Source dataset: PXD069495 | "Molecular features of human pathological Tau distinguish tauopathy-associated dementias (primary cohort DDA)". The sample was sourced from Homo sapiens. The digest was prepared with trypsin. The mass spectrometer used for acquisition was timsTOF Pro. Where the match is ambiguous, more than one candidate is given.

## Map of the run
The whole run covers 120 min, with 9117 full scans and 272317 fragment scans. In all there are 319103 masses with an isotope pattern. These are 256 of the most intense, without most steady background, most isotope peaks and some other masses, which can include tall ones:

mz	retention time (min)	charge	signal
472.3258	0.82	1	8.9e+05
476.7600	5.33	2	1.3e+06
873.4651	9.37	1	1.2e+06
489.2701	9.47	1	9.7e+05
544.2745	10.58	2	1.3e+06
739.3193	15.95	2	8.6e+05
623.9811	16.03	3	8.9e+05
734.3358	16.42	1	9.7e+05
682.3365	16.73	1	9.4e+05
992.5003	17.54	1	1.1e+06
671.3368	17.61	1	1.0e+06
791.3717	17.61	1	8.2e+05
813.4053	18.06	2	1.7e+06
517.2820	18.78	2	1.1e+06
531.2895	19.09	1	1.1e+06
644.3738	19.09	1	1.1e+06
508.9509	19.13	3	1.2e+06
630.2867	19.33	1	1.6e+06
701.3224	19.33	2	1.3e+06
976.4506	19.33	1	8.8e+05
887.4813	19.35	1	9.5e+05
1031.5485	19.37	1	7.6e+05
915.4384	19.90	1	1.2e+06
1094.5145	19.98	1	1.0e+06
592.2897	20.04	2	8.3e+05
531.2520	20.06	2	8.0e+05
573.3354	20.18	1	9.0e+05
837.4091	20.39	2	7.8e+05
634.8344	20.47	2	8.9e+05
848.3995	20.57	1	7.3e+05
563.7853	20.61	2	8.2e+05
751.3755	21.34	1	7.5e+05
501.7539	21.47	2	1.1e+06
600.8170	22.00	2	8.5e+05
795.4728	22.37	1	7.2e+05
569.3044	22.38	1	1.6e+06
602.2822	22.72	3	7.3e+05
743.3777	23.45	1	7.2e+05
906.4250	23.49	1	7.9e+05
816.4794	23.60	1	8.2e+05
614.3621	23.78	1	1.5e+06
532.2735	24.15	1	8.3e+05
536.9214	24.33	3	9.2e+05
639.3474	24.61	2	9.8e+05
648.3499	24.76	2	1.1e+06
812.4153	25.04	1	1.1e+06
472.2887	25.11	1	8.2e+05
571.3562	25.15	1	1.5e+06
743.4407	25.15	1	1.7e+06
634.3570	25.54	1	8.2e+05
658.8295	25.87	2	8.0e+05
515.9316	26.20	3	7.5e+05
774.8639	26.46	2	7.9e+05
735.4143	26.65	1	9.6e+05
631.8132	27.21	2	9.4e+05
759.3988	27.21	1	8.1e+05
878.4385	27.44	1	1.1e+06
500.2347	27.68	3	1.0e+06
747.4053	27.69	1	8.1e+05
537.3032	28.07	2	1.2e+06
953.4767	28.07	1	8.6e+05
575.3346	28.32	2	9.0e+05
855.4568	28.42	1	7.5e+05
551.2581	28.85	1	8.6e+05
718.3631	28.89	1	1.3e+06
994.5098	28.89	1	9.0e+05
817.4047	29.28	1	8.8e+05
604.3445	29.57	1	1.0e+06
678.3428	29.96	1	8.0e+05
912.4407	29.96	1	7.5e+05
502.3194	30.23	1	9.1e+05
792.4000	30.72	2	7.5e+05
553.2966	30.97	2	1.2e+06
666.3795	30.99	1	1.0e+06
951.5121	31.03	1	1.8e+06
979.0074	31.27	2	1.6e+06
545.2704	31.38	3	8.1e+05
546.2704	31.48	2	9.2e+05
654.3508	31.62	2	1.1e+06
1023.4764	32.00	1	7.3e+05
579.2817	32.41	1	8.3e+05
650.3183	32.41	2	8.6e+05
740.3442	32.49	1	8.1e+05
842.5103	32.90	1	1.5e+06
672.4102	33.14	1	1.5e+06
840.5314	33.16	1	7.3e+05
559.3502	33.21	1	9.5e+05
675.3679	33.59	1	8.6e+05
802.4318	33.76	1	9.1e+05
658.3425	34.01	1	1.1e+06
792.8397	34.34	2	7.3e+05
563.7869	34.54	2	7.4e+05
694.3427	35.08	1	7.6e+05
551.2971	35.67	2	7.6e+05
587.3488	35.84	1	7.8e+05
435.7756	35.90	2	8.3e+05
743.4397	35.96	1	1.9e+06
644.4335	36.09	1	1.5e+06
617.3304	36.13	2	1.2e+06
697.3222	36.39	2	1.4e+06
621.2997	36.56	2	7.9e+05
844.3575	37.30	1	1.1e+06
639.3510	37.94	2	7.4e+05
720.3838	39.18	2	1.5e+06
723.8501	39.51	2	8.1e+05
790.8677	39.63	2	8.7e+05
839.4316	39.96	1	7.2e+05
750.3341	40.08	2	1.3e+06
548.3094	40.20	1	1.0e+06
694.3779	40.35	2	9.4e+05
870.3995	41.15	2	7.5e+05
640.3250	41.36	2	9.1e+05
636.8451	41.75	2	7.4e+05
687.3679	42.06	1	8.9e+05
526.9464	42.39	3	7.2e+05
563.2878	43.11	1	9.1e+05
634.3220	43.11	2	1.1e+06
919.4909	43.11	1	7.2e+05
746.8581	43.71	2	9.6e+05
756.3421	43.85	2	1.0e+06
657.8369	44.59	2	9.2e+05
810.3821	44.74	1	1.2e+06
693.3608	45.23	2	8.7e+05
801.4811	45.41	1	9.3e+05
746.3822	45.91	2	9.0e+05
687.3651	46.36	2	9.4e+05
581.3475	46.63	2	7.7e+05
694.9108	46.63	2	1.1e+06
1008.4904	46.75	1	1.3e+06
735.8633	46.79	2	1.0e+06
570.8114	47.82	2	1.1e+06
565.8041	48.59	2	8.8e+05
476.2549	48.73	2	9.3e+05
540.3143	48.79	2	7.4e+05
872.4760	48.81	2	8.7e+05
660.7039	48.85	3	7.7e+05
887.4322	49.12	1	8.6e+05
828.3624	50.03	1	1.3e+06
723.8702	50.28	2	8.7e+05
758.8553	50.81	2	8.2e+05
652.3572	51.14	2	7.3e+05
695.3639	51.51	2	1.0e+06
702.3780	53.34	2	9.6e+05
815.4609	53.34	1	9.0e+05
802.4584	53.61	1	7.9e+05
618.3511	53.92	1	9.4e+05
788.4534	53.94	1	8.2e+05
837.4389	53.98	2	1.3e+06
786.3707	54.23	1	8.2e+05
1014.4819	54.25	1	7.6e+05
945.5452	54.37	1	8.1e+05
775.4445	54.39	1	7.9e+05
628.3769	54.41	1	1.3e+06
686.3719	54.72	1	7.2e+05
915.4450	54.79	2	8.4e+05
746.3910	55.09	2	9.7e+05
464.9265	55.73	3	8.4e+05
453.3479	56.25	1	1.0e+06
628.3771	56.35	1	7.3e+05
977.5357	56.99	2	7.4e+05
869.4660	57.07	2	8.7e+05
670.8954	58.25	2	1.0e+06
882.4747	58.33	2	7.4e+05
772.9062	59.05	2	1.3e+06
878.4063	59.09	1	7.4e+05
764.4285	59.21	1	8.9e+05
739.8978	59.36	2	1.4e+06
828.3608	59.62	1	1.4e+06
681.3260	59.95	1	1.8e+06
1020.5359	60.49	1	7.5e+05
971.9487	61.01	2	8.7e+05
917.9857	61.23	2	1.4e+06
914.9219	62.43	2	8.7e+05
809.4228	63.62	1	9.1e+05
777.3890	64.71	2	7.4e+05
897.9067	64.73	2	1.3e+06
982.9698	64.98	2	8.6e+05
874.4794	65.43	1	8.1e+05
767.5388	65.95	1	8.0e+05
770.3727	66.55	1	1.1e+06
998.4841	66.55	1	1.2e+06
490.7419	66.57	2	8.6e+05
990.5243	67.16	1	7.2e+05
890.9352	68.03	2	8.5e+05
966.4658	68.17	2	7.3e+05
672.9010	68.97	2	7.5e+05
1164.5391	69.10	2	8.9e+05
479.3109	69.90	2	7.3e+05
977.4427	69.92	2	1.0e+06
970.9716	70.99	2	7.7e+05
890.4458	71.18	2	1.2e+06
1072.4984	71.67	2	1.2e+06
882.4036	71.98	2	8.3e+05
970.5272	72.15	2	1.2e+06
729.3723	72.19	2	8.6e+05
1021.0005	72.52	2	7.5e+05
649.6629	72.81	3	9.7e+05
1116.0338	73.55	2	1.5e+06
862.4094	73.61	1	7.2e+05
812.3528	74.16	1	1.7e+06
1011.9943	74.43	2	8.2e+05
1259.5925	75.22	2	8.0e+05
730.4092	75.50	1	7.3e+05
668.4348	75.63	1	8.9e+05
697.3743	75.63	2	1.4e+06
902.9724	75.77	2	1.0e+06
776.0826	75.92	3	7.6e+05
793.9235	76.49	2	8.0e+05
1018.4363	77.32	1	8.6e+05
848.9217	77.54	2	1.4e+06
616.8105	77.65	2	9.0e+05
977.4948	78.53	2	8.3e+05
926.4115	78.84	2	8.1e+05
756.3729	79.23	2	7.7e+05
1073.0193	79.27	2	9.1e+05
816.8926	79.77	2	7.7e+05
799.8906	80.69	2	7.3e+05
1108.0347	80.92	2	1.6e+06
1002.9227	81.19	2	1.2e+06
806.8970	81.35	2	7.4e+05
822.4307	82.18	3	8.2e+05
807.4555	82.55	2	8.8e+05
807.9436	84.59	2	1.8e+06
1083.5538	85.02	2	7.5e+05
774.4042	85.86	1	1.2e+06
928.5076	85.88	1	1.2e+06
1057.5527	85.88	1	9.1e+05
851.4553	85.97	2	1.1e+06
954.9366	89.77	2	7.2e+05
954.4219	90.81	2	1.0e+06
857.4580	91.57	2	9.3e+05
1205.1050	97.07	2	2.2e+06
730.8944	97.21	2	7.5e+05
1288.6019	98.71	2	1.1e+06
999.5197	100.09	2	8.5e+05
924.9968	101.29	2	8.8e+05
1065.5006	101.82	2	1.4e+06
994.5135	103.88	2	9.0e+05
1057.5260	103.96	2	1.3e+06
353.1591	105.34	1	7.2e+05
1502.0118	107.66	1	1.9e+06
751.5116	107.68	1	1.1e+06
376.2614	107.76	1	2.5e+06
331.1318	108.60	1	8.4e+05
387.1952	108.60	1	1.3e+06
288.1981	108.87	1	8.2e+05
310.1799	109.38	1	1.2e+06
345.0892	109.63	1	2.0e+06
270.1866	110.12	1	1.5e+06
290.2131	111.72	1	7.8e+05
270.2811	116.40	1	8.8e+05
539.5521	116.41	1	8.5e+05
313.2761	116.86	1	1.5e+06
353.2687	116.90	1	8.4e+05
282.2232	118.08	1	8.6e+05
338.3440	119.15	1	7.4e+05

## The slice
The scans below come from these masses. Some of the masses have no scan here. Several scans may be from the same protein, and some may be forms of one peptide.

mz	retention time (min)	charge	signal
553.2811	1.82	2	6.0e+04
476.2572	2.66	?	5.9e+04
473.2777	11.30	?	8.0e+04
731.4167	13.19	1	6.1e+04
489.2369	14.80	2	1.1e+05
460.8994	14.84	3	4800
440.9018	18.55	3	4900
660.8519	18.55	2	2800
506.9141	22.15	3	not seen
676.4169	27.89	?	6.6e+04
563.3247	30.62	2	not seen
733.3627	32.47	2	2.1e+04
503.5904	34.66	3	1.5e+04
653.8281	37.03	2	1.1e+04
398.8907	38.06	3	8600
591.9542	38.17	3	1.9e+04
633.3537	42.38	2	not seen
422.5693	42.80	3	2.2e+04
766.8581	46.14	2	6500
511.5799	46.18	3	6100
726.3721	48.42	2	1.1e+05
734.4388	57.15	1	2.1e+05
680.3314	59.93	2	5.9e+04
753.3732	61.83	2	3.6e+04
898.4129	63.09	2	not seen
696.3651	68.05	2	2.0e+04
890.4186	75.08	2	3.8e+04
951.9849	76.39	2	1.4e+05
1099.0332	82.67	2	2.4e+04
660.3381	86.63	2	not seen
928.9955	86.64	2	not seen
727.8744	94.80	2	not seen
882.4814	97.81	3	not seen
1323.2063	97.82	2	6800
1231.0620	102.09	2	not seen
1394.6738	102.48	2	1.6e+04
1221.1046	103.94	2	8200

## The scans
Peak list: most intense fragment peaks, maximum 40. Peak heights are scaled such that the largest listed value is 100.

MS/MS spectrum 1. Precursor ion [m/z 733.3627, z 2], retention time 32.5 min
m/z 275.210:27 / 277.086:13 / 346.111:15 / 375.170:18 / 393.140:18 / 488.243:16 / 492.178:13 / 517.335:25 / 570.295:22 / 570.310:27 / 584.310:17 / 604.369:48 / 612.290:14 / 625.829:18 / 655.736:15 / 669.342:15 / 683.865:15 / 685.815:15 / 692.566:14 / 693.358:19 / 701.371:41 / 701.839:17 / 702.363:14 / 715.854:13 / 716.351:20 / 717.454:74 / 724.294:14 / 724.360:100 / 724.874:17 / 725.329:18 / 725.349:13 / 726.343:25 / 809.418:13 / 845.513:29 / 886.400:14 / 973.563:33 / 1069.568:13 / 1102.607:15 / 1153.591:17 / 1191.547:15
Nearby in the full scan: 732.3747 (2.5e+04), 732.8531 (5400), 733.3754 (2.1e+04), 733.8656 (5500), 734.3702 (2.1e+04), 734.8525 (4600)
Likeliest peptide: ESM(ox)EQQLSELKK (99%)
From: Nucleoprotein TPR (TPR, P12270)
Matched peaks:
275.210: y2
277.086: int(M(ox)E)
346.111: b3-H2O
492.178: int(SM(ox)EQ)
517.335: y4
604.369: y5
701.371: prec-CH4SO^2
717.454: y6
724.360: prec-H2O^2
845.513: y7
973.563: y8
1102.607: y9

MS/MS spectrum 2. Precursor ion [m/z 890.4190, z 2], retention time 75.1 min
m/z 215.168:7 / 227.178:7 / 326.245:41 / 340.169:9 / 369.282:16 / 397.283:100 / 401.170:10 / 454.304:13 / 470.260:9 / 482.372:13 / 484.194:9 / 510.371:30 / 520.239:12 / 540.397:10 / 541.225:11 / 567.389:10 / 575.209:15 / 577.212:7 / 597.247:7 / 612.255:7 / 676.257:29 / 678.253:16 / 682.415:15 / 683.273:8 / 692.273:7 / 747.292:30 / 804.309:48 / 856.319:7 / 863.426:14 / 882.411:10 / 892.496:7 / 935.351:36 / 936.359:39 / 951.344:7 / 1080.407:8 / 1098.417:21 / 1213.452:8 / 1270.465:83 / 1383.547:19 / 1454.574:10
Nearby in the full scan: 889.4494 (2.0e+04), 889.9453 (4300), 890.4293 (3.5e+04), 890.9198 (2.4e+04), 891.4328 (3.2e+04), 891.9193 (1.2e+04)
Likeliest peptide: VILALGDYMGATC(pam)HAC(pam) (99%)
From: Eukaryotic initiation factor 4A-II (EIF4A2, Q14240)
Matched peaks:
227.178: int(IL)
326.245: b3
397.283: b4
482.372: a5
510.371: b5
567.389: b6
575.209: y4
676.257: y5
682.415: b7
683.273: y12-H2O^2
692.273: y12^2
747.292: y6
804.309: y7
935.351: y8
936.359: y8 13C
1080.407: y9-H2O
1098.417: y9
1213.452: y10
1270.465: y11
1383.547: y12
1454.574: y13

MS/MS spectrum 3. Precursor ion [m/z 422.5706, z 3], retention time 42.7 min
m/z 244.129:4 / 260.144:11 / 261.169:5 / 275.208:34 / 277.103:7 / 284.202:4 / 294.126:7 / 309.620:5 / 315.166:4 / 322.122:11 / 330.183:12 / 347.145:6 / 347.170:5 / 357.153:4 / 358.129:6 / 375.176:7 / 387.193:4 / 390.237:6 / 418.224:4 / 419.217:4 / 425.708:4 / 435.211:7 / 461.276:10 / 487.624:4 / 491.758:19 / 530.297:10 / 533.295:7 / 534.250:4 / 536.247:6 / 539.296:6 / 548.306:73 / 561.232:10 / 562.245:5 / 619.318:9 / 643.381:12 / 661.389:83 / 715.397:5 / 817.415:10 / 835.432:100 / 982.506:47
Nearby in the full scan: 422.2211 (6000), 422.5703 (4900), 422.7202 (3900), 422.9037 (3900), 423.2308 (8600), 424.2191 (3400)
Likeliest peptide: AVIFC(pam)LSADKK (99%)
From: Destrin (DSTN, P60981)
Matched peaks:
244.129: int(DK)
275.208: y2
284.202: b3
315.166: int(ADK)
322.122: int(FC(pam))
390.237: y3
418.224: y7^2
435.211: int(IFC(pam))
461.276: y4
491.758: y8^2
530.297: y5-H2O
539.296: y9-H2O^2
548.306: y5
643.381: y6-H2O
661.389: y6
817.415: y7-H2O
835.432: y7
982.506: y8

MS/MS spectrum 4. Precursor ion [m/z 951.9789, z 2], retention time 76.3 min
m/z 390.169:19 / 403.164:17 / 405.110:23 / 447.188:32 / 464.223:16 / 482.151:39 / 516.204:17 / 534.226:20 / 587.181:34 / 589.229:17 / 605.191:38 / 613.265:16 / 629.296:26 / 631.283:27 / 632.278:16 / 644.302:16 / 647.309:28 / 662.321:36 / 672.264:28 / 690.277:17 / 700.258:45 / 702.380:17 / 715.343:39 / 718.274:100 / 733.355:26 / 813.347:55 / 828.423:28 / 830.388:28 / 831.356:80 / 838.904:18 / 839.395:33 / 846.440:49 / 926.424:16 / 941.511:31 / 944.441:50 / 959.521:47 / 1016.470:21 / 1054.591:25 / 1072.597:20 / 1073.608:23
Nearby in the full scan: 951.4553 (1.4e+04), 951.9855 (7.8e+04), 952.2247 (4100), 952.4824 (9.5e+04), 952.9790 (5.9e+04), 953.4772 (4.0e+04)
Likeliest peptide: RDC(pam)QEQAKIAVEAQN(deam)K (25%); LENNFDDIKHTTLGER isolated at M+1 (5%); RDC(pam)QEQAKIAVEAQ(deam)NK (5%); RDC(pam)QEQAKIAVEAQNK isolated at M+1 (5%)
From: Nucleoprotein TPR (TPR, P12270), if the peptide is right
Matched peaks for the leading candidate:
831.356: b6
1054.591: y10-H2O
1072.597: y10
1073.608: y10 13C

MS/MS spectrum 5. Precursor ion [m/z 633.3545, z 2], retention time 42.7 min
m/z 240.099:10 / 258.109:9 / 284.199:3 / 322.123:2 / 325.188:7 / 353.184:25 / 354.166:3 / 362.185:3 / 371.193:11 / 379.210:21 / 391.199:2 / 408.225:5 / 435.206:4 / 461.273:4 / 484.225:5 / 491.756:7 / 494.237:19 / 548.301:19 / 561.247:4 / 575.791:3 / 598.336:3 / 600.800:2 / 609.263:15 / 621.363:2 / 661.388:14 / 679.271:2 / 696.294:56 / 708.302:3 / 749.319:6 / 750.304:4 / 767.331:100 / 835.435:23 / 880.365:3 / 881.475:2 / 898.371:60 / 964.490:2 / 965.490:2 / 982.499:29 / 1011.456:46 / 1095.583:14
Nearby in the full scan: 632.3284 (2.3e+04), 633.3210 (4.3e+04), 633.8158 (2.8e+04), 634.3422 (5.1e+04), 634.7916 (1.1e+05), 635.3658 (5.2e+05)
The same neutral mass as scan 3, in a different charge state and at about the same time. Shared peaks include that scan's b3, y4, y5, y6, y7, y8 and y8^2.
Likeliest peptide: AVIFC(pam)LSADKK (99%)
From: Destrin (DSTN, P60981)
Matched peaks:
284.199: b3
435.206: int(IFC(pam))
461.273: y4
491.756: y8^2
548.301: y5
661.388: y6
835.435: y7
964.490: y8-H2O
965.490: y8-NH3
982.499: y8
1095.583: y9

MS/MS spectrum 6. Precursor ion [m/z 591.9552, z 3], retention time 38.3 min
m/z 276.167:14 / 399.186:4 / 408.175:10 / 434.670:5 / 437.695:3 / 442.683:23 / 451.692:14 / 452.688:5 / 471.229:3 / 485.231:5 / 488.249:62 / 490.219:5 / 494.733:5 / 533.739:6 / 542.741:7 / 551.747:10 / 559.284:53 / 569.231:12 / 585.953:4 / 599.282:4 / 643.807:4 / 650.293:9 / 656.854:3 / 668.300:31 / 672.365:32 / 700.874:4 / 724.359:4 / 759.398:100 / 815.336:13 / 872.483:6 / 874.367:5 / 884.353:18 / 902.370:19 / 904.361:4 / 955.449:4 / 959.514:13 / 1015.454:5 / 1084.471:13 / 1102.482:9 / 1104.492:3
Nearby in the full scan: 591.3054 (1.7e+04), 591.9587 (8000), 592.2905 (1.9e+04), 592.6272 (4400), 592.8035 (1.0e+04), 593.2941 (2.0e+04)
Likeliest peptide: unassigned

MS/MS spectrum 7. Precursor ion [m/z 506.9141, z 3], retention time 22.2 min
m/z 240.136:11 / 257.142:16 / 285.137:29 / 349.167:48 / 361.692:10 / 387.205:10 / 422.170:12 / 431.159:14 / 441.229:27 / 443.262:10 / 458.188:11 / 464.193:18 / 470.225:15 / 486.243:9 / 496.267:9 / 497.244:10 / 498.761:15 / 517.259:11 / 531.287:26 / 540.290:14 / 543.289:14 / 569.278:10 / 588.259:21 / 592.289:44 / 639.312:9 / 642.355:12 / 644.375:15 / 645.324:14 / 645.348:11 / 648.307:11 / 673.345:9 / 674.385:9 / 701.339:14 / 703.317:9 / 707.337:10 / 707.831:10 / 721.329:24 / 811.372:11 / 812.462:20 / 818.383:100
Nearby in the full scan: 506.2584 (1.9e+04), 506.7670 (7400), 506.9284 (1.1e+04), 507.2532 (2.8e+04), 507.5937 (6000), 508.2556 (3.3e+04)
Likeliest peptide: HFVGM(ox)LPEKDC(pam)R (99%)
From: Destrin (DSTN, P60981)
Matched peaks:
257.142: a2
285.137: b2
349.167: y2
441.229: b4
464.193: y3
470.225: int(PEKD)
588.259: b5
592.289: y4
701.339: b6
703.317: y5-H2O
721.329: y5
818.383: y6

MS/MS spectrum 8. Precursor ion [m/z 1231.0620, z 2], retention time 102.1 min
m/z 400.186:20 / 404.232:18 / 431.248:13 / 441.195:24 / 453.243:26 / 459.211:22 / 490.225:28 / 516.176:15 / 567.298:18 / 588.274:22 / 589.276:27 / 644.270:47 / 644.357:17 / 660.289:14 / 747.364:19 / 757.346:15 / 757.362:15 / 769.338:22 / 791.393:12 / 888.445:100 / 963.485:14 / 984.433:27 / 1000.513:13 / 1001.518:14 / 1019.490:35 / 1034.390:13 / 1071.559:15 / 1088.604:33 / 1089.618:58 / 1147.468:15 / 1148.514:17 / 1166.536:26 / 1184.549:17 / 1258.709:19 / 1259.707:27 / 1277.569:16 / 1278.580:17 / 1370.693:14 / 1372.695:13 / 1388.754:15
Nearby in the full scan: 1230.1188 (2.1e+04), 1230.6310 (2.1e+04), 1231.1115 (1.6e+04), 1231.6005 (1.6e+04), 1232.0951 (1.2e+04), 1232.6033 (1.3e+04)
Likeliest peptide: DIETFYNTTVEEMPM(ox)NVADLI (99%)
From: Eukaryotic initiation factor 4A-II (EIF4A2, Q14240)
Matched peaks:
431.248: y4
441.195: b4-H2O
459.211: b4
588.274: b5-H2O
644.270: int(PM(ox)NVAD)
644.357: y6
769.338: b6
791.393: y7
888.445: y8
984.433: b8
1019.490: y9
1148.514: y10
1166.536: b10-H2O
1184.549: b10
1277.569: y11
1278.580: y11 13C
Further peaks fit a co-eluting peptide: GNVLSLEC(pam)IAEGLPTPIIYWAK [z=2] - b9 1000.513, y9 1088.604, y11 1258.709, b13 1370.693

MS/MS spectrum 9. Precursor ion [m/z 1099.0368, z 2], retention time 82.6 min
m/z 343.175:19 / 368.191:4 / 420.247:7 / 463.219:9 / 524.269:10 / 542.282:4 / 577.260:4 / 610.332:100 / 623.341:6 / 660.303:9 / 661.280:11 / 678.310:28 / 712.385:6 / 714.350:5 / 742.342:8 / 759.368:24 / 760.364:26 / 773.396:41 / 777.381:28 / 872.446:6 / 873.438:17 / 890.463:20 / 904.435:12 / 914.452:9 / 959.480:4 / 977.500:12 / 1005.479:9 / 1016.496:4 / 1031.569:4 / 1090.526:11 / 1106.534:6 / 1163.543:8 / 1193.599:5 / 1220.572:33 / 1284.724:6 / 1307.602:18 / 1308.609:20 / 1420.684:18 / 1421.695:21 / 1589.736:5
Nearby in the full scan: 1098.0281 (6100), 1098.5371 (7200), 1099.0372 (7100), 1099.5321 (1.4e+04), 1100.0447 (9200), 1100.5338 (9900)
Likeliest peptide: VYEARLTEEETVC(pam)LDLDK (60%)
From: Desmoplakin (DSP, P15924), if the peptide is right
Matched peaks:
463.219: b4
759.368: y6-H2O
760.364: y6-NH3
777.381: y6
959.480: y8-H2O
977.500: y8
1090.526: prec-NH3^2
1106.534: y9
1220.572: b10
1420.684: b12
1421.695: b12 13C

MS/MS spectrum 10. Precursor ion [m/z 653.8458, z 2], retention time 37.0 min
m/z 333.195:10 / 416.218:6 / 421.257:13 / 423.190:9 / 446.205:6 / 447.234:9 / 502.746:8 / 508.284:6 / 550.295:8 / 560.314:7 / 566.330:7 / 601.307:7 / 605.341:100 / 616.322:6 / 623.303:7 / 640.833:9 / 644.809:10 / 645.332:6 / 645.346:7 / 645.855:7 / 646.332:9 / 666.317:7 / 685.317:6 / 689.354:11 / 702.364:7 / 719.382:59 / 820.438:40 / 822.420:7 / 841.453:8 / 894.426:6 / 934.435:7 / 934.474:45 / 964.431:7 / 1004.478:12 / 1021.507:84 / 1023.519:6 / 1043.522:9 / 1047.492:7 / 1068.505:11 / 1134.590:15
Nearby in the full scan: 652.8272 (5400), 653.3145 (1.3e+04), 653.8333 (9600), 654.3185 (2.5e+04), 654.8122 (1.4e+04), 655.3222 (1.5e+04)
Likeliest peptide: ATLSNTNPSFVR (99%)
From: Myosin-14 (MYH14, Q7Z406)
Matched peaks:
421.257: y3
446.205: int(NPSF)
502.746: y9-NH3^2
508.284: y4
605.341: y5
645.332: prec-NH3^2
685.317: b7-NH3
702.364: y6-NH3
719.382: y6
820.438: y7
934.474: y8
1004.478: y9-NH3
1021.507: y9
1134.590: y10

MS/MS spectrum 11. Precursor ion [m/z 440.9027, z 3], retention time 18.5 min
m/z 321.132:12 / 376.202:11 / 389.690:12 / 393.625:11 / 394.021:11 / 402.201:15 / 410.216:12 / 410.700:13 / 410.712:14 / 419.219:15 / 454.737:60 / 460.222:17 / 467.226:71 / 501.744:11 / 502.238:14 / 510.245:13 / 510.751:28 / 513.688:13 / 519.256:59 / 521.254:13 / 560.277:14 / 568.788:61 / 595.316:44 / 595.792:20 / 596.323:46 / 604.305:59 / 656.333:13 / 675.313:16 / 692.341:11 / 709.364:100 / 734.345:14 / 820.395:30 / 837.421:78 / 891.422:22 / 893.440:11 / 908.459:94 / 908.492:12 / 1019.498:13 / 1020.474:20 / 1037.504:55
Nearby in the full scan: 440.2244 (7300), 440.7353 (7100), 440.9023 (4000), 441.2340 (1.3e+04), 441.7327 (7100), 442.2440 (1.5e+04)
Likeliest peptide: IAVEAQNKYER (99%)
From: Nucleoprotein TPR (TPR, P12270)
Matched peaks:
410.216: y6-H2O^2
410.700: y6-NH3^2
419.219: y6^2
454.737: y7^2
467.226: y3
510.245: y8-H2O^2
519.256: y8^2
560.277: y9-NH3^2
568.788: y9^2
595.316: y4
595.792: y10-NH3^2
604.305: y10^2
692.341: y5-NH3
709.364: y5
820.395: y6-NH3
837.421: y6
891.422: y7-NH3
908.459: y7
1019.498: y8-H2O
1020.474: y8-NH3
1037.504: y8

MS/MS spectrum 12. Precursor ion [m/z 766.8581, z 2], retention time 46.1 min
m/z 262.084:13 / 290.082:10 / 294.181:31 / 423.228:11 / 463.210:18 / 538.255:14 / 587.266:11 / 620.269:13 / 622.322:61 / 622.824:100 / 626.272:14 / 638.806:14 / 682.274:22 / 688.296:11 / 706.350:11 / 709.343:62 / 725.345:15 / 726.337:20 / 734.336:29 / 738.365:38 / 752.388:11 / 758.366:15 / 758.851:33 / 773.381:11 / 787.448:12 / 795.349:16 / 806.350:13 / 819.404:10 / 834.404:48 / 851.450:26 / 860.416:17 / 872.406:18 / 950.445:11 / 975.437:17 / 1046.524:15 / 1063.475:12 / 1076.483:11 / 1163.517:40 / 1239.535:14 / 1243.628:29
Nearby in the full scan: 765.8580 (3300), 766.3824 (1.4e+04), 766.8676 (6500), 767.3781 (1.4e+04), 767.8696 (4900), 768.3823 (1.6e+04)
Likeliest peptide: DC(pam)PTGHLTVDEFK (99%)
From: Hippocalcin-like protein 1 (HPCAL1, P37235)
Matched peaks:
262.084: a2
290.082: b2
294.181: y2
423.228: y3
538.255: y4
620.269: b11^2
622.322: y11^2
682.274: b6
709.343: y12^2
738.365: y6
795.349: b7
851.450: y7
1239.535: b11
1243.628: y11

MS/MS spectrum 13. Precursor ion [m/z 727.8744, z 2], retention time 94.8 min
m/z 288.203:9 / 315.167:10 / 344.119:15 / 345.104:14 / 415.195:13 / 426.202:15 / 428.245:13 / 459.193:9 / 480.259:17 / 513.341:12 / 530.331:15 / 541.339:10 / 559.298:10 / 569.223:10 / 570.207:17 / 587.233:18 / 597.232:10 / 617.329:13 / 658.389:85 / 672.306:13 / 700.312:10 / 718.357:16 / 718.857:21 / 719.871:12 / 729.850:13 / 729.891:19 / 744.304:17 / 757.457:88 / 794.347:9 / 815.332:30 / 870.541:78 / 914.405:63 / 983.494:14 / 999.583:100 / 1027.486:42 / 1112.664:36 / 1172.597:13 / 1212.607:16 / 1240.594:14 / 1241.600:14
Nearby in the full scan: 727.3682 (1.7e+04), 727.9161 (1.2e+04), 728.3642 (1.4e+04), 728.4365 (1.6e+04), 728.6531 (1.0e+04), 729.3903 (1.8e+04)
Likeliest peptide: LGGSLIVAFEGC(pam)PV plus a sodium ion in place of a proton (+21.982 Da), site not determined (90%)
From: Destrin (DSTN, P60981)
Matched peaks:
315.167: b4
428.245: b5
513.341: a6
541.339: b6
597.232: y5
718.857: prec-H2O^2
744.304: y6
815.332: y7
914.405: y8
1027.486: y9
1212.607: a12
1240.594: b12
1241.600: b12 13C

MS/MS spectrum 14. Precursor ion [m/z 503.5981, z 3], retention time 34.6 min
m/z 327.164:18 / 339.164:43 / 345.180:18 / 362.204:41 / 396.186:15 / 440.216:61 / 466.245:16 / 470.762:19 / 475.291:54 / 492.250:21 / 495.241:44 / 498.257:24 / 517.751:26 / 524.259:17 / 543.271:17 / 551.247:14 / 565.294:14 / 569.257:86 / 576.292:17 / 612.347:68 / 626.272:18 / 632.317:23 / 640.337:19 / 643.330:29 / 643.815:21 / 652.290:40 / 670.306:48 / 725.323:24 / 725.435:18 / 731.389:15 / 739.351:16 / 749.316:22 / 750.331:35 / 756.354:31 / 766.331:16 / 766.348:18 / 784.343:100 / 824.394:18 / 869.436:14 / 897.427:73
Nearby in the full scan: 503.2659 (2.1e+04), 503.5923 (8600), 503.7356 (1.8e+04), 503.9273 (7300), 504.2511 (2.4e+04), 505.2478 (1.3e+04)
Likeliest peptide: QLDTE(-h2o)TNLHLNTK (35%); QLDT(-h2o)ETNLHLNTK (30%); QLD(-h2o)TETNLHLNTK (20%); QLDTET(-h2o)NLHLNTK (5%)
Same sequence; the site is what is uncertain.
From: Nucleoprotein TPR (TPR, P12270)
Matched peaks for the leading candidate:
339.164: b3-H2O
345.180: y3-NH3
362.204: y3
440.216: b4-H2O
466.245: int(TNLH)
470.762: y8^2
475.291: y4
517.751: b9^2
551.247: b5-H2O
565.294: b10-H2O^2
569.257: b5
612.347: y5
652.290: b6-H2O
670.306: b6
725.435: y6
756.354: a7
766.331: b7-H2O
784.343: b7
869.436: a8
897.427: b8

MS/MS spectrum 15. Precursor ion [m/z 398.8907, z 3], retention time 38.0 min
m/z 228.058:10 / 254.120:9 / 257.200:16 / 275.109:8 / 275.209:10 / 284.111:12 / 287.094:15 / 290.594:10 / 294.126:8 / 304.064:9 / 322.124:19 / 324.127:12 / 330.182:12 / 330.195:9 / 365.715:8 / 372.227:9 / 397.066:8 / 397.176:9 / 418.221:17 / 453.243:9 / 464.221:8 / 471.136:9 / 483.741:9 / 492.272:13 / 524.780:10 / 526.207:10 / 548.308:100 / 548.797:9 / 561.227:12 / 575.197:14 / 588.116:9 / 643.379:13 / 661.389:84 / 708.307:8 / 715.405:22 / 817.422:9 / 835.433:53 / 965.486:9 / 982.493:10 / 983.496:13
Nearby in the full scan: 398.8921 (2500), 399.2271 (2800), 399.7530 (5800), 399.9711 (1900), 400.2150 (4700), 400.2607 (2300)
Relative to scan 3, this peptide measures about 71.04 Da lighter. The peaks in common include scan 3's y2, y5, y6, y7 and y7^2.
Likeliest peptide: VIFC(pam)LSADKK (99%)
From: Destrin (DSTN, P60981)
Matched peaks:
257.200: y2-H2O
275.209: y2
294.126: int(FC(pam)-CO)
322.124: int(FC(pam))
372.227: y3-H2O
418.221: y7^2
524.780: b9^2
548.308: y5
643.379: y6-H2O
661.389: y6
817.422: y7-H2O
835.433: y7
965.486: y8-NH3

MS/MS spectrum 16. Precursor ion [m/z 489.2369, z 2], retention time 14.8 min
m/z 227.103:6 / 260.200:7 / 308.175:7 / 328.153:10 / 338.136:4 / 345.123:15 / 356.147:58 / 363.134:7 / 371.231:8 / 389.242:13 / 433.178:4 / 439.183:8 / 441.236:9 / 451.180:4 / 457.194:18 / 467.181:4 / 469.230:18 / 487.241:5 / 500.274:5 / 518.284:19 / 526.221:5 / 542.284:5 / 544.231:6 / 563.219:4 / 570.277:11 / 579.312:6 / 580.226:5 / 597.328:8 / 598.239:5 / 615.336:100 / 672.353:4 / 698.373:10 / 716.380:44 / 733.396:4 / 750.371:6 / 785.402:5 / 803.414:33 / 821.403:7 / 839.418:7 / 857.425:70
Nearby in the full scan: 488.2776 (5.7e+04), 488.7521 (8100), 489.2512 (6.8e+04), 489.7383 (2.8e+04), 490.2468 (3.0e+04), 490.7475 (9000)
Likeliest peptide: C(pam)STPEEIK (99%)
From: Destrin (DSTN, P60981)
Matched peaks:
227.103: int(PE)
260.200: y2
308.175: y5^2
328.153: int(TPE)
338.136: int(PEE-H2O)
345.123: b3-H2O
356.147: int(PEE)
363.134: b3
371.231: y3-H2O
389.242: y3
457.194: int(TPEE)
469.230: int(PEEI)
500.274: y4-H2O
518.284: y4
597.328: y5-H2O
615.336: y5
698.373: y6-H2O
716.380: y6
785.402: y7-H2O
803.414: y7

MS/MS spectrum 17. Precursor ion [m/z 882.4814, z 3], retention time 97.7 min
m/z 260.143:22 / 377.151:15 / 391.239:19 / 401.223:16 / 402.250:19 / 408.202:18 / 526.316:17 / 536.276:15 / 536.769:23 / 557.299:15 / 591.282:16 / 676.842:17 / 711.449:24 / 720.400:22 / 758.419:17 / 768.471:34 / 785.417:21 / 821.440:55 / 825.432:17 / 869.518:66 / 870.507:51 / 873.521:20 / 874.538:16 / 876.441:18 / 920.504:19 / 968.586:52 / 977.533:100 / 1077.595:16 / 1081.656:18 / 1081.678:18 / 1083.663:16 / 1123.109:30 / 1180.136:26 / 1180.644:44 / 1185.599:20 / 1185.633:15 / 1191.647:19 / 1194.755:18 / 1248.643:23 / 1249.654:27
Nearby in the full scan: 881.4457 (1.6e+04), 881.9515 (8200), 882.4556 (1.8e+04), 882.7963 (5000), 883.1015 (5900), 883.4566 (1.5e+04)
Likeliest peptide: C(pam)IIVEEGKEILVGDVGVTITDPFK (90%)
From: Destrin (DSTN, P60981)
Matched peaks:
260.143: a2
391.239: y3
401.223: b3
536.769: b9^2
720.400: y6
785.417: b14^2
821.440: y7
920.504: y8
977.533: y9
1123.109: y21^2
1185.633: b10
1191.647: y11
1248.643: y12
1249.654: y12 13C

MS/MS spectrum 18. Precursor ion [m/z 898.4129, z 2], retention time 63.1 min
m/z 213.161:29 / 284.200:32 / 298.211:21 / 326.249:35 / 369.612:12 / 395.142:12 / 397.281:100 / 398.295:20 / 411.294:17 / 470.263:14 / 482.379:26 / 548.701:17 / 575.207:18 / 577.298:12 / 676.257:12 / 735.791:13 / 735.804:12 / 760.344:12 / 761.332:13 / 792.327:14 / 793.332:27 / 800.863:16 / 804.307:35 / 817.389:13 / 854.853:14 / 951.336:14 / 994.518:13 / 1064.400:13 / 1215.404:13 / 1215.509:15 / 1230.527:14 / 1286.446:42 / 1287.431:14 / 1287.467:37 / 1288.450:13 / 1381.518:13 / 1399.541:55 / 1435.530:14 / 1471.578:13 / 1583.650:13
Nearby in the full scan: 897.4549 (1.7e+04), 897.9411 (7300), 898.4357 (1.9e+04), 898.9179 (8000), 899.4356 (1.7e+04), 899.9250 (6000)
Compared with scan 2, the neutral mass is about 15.99 Da heavier. Shared peaks include that scan's b3, b4, y4, y5 and y7. Moved by the same mass: scan 2's y8 to 951.336, y11 to 1286.446, y12 to 1399.541.
Likeliest peptide: VILALGDYM(ox)GATC(pam)HAC(pam) (99%)
From: Eukaryotic initiation factor 4A-II (EIF4A2, Q14240)
Matched peaks:
213.161: b2
298.211: int(ILA)
326.249: b3
397.281: b4
411.294: int(ILAL)
548.701: y9-H2O^2
575.207: y4
676.257: y5
735.791: y13^2
792.327: y14^2
804.307: y7
951.336: y8
1286.446: y11
1381.518: y12-H2O
1399.541: y12
1583.650: y14

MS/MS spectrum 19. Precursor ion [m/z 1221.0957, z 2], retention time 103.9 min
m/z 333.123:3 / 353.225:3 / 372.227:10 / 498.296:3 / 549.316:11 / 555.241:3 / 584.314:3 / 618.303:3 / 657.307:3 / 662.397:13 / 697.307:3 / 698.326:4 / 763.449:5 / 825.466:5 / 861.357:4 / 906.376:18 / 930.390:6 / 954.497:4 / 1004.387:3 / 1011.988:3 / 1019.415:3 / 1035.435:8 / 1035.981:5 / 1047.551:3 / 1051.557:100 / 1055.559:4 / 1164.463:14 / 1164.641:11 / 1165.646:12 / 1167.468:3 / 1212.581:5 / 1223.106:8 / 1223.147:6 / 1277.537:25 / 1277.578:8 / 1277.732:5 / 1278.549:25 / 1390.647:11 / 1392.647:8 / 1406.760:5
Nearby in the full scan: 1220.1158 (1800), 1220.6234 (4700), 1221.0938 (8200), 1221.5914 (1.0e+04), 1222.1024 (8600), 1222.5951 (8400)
Likeliest peptide: no peptide assigned

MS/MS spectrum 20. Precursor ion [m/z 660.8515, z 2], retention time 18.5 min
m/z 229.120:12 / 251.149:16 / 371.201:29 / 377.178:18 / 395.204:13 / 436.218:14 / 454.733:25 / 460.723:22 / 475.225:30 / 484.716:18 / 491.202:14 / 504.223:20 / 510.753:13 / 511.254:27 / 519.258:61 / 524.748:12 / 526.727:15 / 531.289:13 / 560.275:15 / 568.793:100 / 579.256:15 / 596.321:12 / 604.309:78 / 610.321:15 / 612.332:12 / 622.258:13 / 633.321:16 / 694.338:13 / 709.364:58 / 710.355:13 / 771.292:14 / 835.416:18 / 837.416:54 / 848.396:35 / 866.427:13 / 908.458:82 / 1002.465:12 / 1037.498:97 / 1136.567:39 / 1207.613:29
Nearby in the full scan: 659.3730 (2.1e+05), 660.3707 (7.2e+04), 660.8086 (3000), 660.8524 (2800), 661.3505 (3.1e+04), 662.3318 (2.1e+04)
The same neutral mass as scan 11, in a different charge state and at about the same time. The peaks in common include scan 11's y5, y6, y7, y7^2, y8, y8^2, y9^2 and y10^2.
Likeliest peptide: IAVEAQNKYER (99%)
From: Nucleoprotein TPR (TPR, P12270)
Matched peaks:
229.120: int(VE)
371.201: int(QNK)
454.733: y7^2
519.258: y8^2
560.275: y9-NH3^2
568.793: y9^2
604.309: y10^2
612.332: b6
709.364: y5
837.416: y6
908.458: y7
1037.498: y8
1136.567: y9
1207.613: y10

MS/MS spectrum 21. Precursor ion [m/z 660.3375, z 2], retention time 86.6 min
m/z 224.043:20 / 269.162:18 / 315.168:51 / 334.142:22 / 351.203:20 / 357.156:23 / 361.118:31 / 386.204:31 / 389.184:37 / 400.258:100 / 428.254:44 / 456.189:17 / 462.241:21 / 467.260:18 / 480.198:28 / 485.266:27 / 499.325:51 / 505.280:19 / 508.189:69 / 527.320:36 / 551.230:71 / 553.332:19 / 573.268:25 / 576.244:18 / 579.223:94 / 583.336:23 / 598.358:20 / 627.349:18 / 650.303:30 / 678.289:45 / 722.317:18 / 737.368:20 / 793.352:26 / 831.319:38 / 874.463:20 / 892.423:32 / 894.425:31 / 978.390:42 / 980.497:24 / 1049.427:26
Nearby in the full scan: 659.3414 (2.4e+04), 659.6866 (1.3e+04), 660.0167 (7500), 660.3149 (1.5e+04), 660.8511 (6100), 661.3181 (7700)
Likeliest peptide: GGSLIVAFEGC(pam)PV (98%)
From: Destrin (DSTN, P60981)
Matched peaks:
315.168: b4
334.142: int(FEG)
361.118: int(EGC(pam))
389.184: y3
400.258: a5
428.254: b5
499.325: a6
508.189: int(FEGC(pam))
527.320: b6
598.358: b7
722.317: y6
793.352: y7
874.463: b9
892.423: y8

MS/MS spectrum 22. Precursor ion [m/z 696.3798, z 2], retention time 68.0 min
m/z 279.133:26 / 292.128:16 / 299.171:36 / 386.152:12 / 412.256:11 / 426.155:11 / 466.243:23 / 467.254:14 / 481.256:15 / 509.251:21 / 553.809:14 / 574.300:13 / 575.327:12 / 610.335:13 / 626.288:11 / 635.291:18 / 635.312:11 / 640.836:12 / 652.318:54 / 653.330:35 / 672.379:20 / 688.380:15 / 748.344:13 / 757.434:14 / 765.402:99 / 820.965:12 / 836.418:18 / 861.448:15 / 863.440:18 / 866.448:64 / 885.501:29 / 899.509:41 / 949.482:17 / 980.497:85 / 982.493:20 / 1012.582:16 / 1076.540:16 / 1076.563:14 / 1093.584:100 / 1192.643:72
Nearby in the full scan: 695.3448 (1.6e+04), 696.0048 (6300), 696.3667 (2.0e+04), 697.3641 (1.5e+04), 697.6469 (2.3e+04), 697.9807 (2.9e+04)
Likeliest peptide: AQVLNTLWQYR (99%)
From: Plakophilin-4 (PKP4, Q99569)
Matched peaks:
292.128: int(QY)
299.171: b3
412.256: b4
466.243: y3
635.291: y4-NH3
652.318: y4
765.402: y5
866.448: y6
980.497: y7
1076.563: y8-NH3
1093.584: y8
1192.643: y9

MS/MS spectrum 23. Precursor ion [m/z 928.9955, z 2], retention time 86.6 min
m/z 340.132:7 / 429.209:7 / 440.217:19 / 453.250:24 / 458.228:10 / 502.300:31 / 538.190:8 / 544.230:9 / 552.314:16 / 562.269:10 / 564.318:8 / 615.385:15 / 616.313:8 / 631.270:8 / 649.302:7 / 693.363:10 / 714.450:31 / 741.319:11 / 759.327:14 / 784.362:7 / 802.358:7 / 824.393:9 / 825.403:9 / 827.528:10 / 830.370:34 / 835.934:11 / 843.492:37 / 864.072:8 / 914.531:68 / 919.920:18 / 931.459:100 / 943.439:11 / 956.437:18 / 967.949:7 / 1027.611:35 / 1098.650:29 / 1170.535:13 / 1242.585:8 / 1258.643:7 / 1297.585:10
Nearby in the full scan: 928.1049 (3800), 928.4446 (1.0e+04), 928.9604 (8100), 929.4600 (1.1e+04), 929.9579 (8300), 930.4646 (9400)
Likeliest peptide: SVQNDSQAIAEVLNQLK (99%)
From: Desmoplakin (DSP, P15924)
Matched peaks:
429.209: b4
502.300: y4
544.230: b5
615.385: y5
631.270: b6
714.450: y6
741.319: b7-H2O
759.327: b7
830.370: b8
835.934: y15^2
843.492: y7
914.531: y8
943.439: b9
1027.611: y9
1098.650: y10
1242.585: b12
Further peaks fit a co-eluting peptide: GEISATQDVMMEEIFR [z=2] - b5 458.228, y4 564.318, b8 802.358, y6 824.393, y10 1297.585

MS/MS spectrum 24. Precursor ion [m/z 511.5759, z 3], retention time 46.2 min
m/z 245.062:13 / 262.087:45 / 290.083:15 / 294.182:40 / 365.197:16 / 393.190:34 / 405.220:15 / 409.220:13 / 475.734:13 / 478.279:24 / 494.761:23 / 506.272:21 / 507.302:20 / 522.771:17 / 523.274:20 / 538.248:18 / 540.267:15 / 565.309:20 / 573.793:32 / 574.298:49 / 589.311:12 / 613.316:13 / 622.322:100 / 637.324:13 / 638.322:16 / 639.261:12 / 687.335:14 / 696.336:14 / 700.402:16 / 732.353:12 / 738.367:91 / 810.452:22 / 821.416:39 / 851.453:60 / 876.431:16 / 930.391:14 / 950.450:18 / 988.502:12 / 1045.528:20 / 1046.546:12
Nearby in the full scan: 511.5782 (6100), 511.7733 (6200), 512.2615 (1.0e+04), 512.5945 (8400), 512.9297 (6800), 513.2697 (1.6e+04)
The same neutral mass as scan 12, in a different charge state and at about the same time. Recurring here: scan 12's b2, y2, y4, y6, y7 and y11^2.
Likeliest peptide: DC(pam)PTGHLTVDEFK (99%)
From: Hippocalcin-like protein 1 (HPCAL1, P37235)
Matched peaks:
262.087: a2
290.083: b2
294.182: y2
393.190: int(PTGH)
405.220: y3-H2O
409.220: int(TGHL)
494.761: y8^2
506.272: int(PTGHL)
523.274: y9^2
538.248: y4
573.793: y10^2
613.316: y11-H2O^2
622.322: y11^2
637.324: y5
738.367: y6
851.453: y7
988.502: y8
1045.528: y9

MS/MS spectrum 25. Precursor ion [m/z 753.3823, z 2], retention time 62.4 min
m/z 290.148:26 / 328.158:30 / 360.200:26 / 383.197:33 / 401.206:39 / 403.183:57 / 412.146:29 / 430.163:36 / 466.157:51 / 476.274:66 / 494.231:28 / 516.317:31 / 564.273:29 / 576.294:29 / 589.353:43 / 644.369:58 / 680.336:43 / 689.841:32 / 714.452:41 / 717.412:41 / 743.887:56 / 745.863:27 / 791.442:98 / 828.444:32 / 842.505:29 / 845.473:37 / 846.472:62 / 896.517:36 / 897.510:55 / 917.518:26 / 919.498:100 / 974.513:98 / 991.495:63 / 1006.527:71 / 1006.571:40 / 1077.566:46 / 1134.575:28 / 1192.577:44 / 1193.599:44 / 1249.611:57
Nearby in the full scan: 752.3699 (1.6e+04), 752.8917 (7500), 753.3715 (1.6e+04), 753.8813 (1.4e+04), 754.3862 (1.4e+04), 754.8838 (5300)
Likeliest peptide: AIESMEQQLSELK (99%)
From: Nucleoprotein TPR (TPR, P12270)
Matched peaks:
383.197: b4-H2O
401.206: b4
476.274: y4
589.353: y5
717.412: y6
828.444: y7-NH3
845.473: y7
974.513: y8
1192.577: y10

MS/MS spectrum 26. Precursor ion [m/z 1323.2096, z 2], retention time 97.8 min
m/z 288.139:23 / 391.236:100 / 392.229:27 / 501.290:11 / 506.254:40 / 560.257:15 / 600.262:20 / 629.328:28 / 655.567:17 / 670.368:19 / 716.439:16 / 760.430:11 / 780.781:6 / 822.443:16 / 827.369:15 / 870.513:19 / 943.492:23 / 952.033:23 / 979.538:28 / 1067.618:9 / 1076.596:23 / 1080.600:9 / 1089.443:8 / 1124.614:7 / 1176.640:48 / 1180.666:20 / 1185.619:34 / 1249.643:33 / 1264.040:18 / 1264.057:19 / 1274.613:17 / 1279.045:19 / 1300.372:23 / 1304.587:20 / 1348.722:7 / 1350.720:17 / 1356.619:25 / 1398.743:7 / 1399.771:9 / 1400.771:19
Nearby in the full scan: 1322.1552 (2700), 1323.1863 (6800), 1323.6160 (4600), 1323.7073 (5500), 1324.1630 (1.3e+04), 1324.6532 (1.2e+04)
Likeliest peptide: C(pam)IIVEEGKEILVGDVGVTITDPFK (90%)
From: Destrin (DSTN, P60981)
Matched peaks:
288.139: b2
391.236: y3
506.254: y4
629.328: b5
943.492: b8
1076.596: y10
1176.640: b22^2
1185.619: b10

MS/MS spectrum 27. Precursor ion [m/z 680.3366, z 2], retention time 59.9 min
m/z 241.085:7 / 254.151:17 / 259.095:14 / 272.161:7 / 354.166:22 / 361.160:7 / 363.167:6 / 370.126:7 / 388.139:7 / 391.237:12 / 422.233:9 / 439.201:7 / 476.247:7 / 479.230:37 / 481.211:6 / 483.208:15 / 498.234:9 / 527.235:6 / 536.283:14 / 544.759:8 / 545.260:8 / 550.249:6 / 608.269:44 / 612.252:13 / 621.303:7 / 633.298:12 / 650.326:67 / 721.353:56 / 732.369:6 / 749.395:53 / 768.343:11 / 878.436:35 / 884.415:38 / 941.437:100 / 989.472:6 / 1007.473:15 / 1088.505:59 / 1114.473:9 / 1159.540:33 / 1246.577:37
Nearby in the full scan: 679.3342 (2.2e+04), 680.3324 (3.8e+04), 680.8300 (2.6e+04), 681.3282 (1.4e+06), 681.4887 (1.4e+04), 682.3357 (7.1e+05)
Likeliest peptide: ISAFGYLEC(pam)SAK (99%)
From: Rho-related GTP-binding protein RhoC (RHOC, P08134)
Matched peaks:
254.151: b3-H2O
272.161: b3
363.167: int(SAFG)
476.247: b5
479.230: y4
544.759: y9^2
545.260: y9^2 13C
608.269: y5
621.303: b6-H2O
721.353: y6
884.415: y7
941.437: y8
1088.505: y9
1159.540: y10
1246.577: y11

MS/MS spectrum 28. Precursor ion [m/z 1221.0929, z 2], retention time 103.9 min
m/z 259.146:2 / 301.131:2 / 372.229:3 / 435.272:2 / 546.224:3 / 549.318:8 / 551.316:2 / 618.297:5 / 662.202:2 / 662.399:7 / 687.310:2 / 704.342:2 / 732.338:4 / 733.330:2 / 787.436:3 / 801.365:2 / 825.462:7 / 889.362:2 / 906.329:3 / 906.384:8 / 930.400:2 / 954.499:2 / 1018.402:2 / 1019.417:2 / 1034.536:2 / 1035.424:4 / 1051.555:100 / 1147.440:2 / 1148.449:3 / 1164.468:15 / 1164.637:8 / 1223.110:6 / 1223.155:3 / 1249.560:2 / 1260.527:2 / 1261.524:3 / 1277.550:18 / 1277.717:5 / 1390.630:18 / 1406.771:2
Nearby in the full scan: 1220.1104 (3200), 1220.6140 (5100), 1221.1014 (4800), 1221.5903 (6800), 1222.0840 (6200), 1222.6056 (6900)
Likeliest peptide: no reliable match

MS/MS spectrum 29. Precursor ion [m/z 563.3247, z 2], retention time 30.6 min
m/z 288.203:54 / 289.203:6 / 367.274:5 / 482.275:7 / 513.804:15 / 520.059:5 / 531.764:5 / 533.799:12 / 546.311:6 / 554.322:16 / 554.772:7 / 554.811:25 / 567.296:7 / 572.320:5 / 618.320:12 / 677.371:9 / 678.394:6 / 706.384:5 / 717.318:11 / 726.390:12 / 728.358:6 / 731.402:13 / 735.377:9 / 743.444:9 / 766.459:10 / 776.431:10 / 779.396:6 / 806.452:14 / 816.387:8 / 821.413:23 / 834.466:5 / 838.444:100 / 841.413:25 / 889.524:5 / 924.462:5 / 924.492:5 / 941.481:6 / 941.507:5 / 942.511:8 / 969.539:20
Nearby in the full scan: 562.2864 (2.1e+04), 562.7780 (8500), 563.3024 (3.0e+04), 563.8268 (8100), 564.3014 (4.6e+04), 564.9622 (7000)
Likeliest peptide: RPEVLQDLR (95%)
From: Hippocalcin-like protein 1 (HPCAL1, P37235)
Matched peaks:
288.203: y2
482.275: b4
554.322: prec-H2O^2
554.811: prec-NH3^2
706.384: b6-NH3
743.444: y6
821.413: b7-NH3
838.444: b7
969.539: y8

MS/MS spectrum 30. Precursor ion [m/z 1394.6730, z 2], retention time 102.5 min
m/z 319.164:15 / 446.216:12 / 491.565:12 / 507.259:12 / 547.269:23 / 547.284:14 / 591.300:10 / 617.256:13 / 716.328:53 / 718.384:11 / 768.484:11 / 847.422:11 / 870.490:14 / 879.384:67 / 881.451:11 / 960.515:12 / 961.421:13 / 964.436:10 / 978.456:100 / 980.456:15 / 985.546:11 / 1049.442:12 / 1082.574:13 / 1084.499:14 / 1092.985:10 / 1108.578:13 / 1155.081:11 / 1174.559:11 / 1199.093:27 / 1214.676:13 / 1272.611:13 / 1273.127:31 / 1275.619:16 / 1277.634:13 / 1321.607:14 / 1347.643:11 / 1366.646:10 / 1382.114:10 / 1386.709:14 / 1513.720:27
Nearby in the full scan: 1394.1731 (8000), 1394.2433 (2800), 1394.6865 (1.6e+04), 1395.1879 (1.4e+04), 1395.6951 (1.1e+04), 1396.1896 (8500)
Likeliest peptide: DQFPEVYVPTVFEN(deam)YIADIEVDGK (30%)
From: Rho-related GTP-binding protein RhoC (RHOC, P08134), if the peptide is right
Matched peaks:
319.164: y3
547.269: y5
617.256: b5
716.328: b6
879.384: b7
961.421: b8-NH3
978.456: b8
1273.127: y22^2
1275.619: b11
1366.646: y12
1513.720: y13

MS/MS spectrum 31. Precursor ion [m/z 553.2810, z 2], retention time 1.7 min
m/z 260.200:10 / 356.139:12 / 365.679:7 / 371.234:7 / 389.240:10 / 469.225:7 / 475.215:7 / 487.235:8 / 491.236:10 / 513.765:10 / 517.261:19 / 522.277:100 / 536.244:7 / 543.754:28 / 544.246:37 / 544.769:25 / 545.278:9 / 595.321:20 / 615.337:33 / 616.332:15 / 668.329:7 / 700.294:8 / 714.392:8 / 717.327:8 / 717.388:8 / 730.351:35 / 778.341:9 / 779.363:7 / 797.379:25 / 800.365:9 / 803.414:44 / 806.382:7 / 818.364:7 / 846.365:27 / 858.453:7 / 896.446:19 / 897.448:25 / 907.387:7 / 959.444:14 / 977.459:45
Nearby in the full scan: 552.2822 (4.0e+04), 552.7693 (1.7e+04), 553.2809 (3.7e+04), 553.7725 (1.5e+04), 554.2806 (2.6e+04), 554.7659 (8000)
Against scan 16, this peptide measures about 128.09 Da heavier. Recurring here: scan 16's y2, y3, y5 and y7.
Likeliest peptide: KC(pam)STPEEIK (99%)
From: Destrin (DSTN, P60981)
Matched peaks:
260.200: y2
371.234: y3-H2O
389.240: y3
491.236: b4
544.769: prec-NH3^2
615.337: y5
700.294: b6-NH3
717.327: b6
803.414: y7
846.365: b7
959.444: b8
977.459: y8

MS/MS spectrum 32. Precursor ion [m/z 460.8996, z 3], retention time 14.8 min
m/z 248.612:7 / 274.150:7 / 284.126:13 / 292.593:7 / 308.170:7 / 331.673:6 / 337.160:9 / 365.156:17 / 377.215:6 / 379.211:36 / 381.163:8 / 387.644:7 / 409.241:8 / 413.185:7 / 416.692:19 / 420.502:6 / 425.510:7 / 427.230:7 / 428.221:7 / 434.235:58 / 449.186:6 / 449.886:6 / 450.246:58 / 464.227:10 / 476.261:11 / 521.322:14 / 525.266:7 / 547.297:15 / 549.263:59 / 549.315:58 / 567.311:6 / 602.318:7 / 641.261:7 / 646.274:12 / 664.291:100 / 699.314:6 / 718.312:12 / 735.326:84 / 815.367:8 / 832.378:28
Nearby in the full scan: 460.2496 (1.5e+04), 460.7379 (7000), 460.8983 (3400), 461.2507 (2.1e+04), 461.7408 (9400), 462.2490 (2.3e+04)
Likeliest peptide: LQHAVPADDGTTR (99%)
From: Plakophilin-4 (PKP4, Q99569)
Matched peaks:
284.126: int(PAD)
308.170: int(HAV)
337.160: int(QHA)
377.215: y3
379.211: b3
416.692: y8^2
434.235: y4
450.246: b4
521.322: a5
549.263: y5
549.315: b5
646.274: y6-H2O
664.291: y6
735.326: y7
832.378: y8

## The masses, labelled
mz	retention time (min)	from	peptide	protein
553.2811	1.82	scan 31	KC(pam)STPEEIK	DSTN
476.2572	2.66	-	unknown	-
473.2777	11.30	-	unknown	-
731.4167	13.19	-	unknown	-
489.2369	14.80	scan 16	C(pam)STPEEIK	DSTN
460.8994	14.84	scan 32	LQHAVPADDGTTR	PKP4
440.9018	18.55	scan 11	IAVEAQNKYER	TPR
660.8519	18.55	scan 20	IAVEAQNKYER	TPR
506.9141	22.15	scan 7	HFVGM(ox)LPEKDC(pam)R	DSTN
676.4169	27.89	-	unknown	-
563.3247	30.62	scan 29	RPEVLQDLR	HPCAL1
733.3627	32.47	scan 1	ESM(ox)EQQLSELKK	TPR
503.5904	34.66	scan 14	QLDTE(-h2o)TNLHLNTK (site uncertain)	TPR
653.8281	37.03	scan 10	ATLSNTNPSFVR	MYH14
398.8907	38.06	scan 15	VIFC(pam)LSADKK	DSTN
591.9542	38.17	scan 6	unknown	-
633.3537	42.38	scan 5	AVIFC(pam)LSADKK	DSTN
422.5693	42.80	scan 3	AVIFC(pam)LSADKK	DSTN
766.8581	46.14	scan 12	DC(pam)PTGHLTVDEFK	HPCAL1
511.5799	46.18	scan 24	DC(pam)PTGHLTVDEFK	HPCAL1
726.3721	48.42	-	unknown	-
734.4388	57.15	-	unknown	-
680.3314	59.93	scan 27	ISAFGYLEC(pam)SAK	RHOC
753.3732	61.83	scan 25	AIESMEQQLSELK	TPR
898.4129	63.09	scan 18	VILALGDYM(ox)GATC(pam)HAC(pam)	EIF4A2
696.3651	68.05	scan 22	AQVLNTLWQYR	PKP4
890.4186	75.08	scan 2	VILALGDYMGATC(pam)HAC(pam)	EIF4A2
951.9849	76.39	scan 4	RDC(pam)QEQAKIAVEAQN(deam)K (only a guess)	TPR, if the peptide is right
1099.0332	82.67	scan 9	VYEARLTEEETVC(pam)LDLDK (uncertain)	DSP, if the peptide is right
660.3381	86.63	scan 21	GGSLIVAFEGC(pam)PV	DSTN
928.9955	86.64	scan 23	SVQNDSQAIAEVLNQLK	DSP
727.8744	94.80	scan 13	LGGSLIVAFEGC(pam)PV + a sodium ion in place of a proton (+21.982 Da) (site open)	DSTN
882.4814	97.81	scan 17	C(pam)IIVEEGKEILVGDVGVTITDPFK	DSTN
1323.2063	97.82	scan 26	C(pam)IIVEEGKEILVGDVGVTITDPFK	DSTN
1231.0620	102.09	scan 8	DIETFYNTTVEEMPM(ox)NVADLI	EIF4A2
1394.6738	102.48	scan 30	DQFPEVYVPTVFEN(deam)YIADIEVDGK (only a guess)	RHOC, if the peptide is right
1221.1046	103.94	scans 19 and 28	unknown	-

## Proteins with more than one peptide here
- Scans 1, 11, 14, 20 and 25: 4 peptides of Nucleoprotein TPR (TPR, P12270). These scans cover residues 879-891, 1025-1038 and 1074-1084 of its 2363 residues. Scan 4 may belong here too.
- Scans 2, 8 and 18: 2 peptides of Eukaryotic initiation factor 4A-II (EIF4A2, Q14240). These scans cover residues 120-135 and 387-407 of its 407 residues.
- Scans 3, 5, 7, 13, 15, 16, 17, 21, 26 and 31: 8 peptides of Destrin (DSTN, P60981). These scans cover residues 22-30, 35-81 and 152-165 of its 165 residues.
- Scans 12, 24 and 29: 2 peptides of Hippocalcin-like protein 1 (HPCAL1, P37235). These scans cover residues 9-17 and 37-49 of its 193 residues.
- Scans 22 and 32: 2 peptides of Plakophilin-4 (PKP4, Q99569). These scans cover residues 497-509 and 985-995 of its 1192 residues.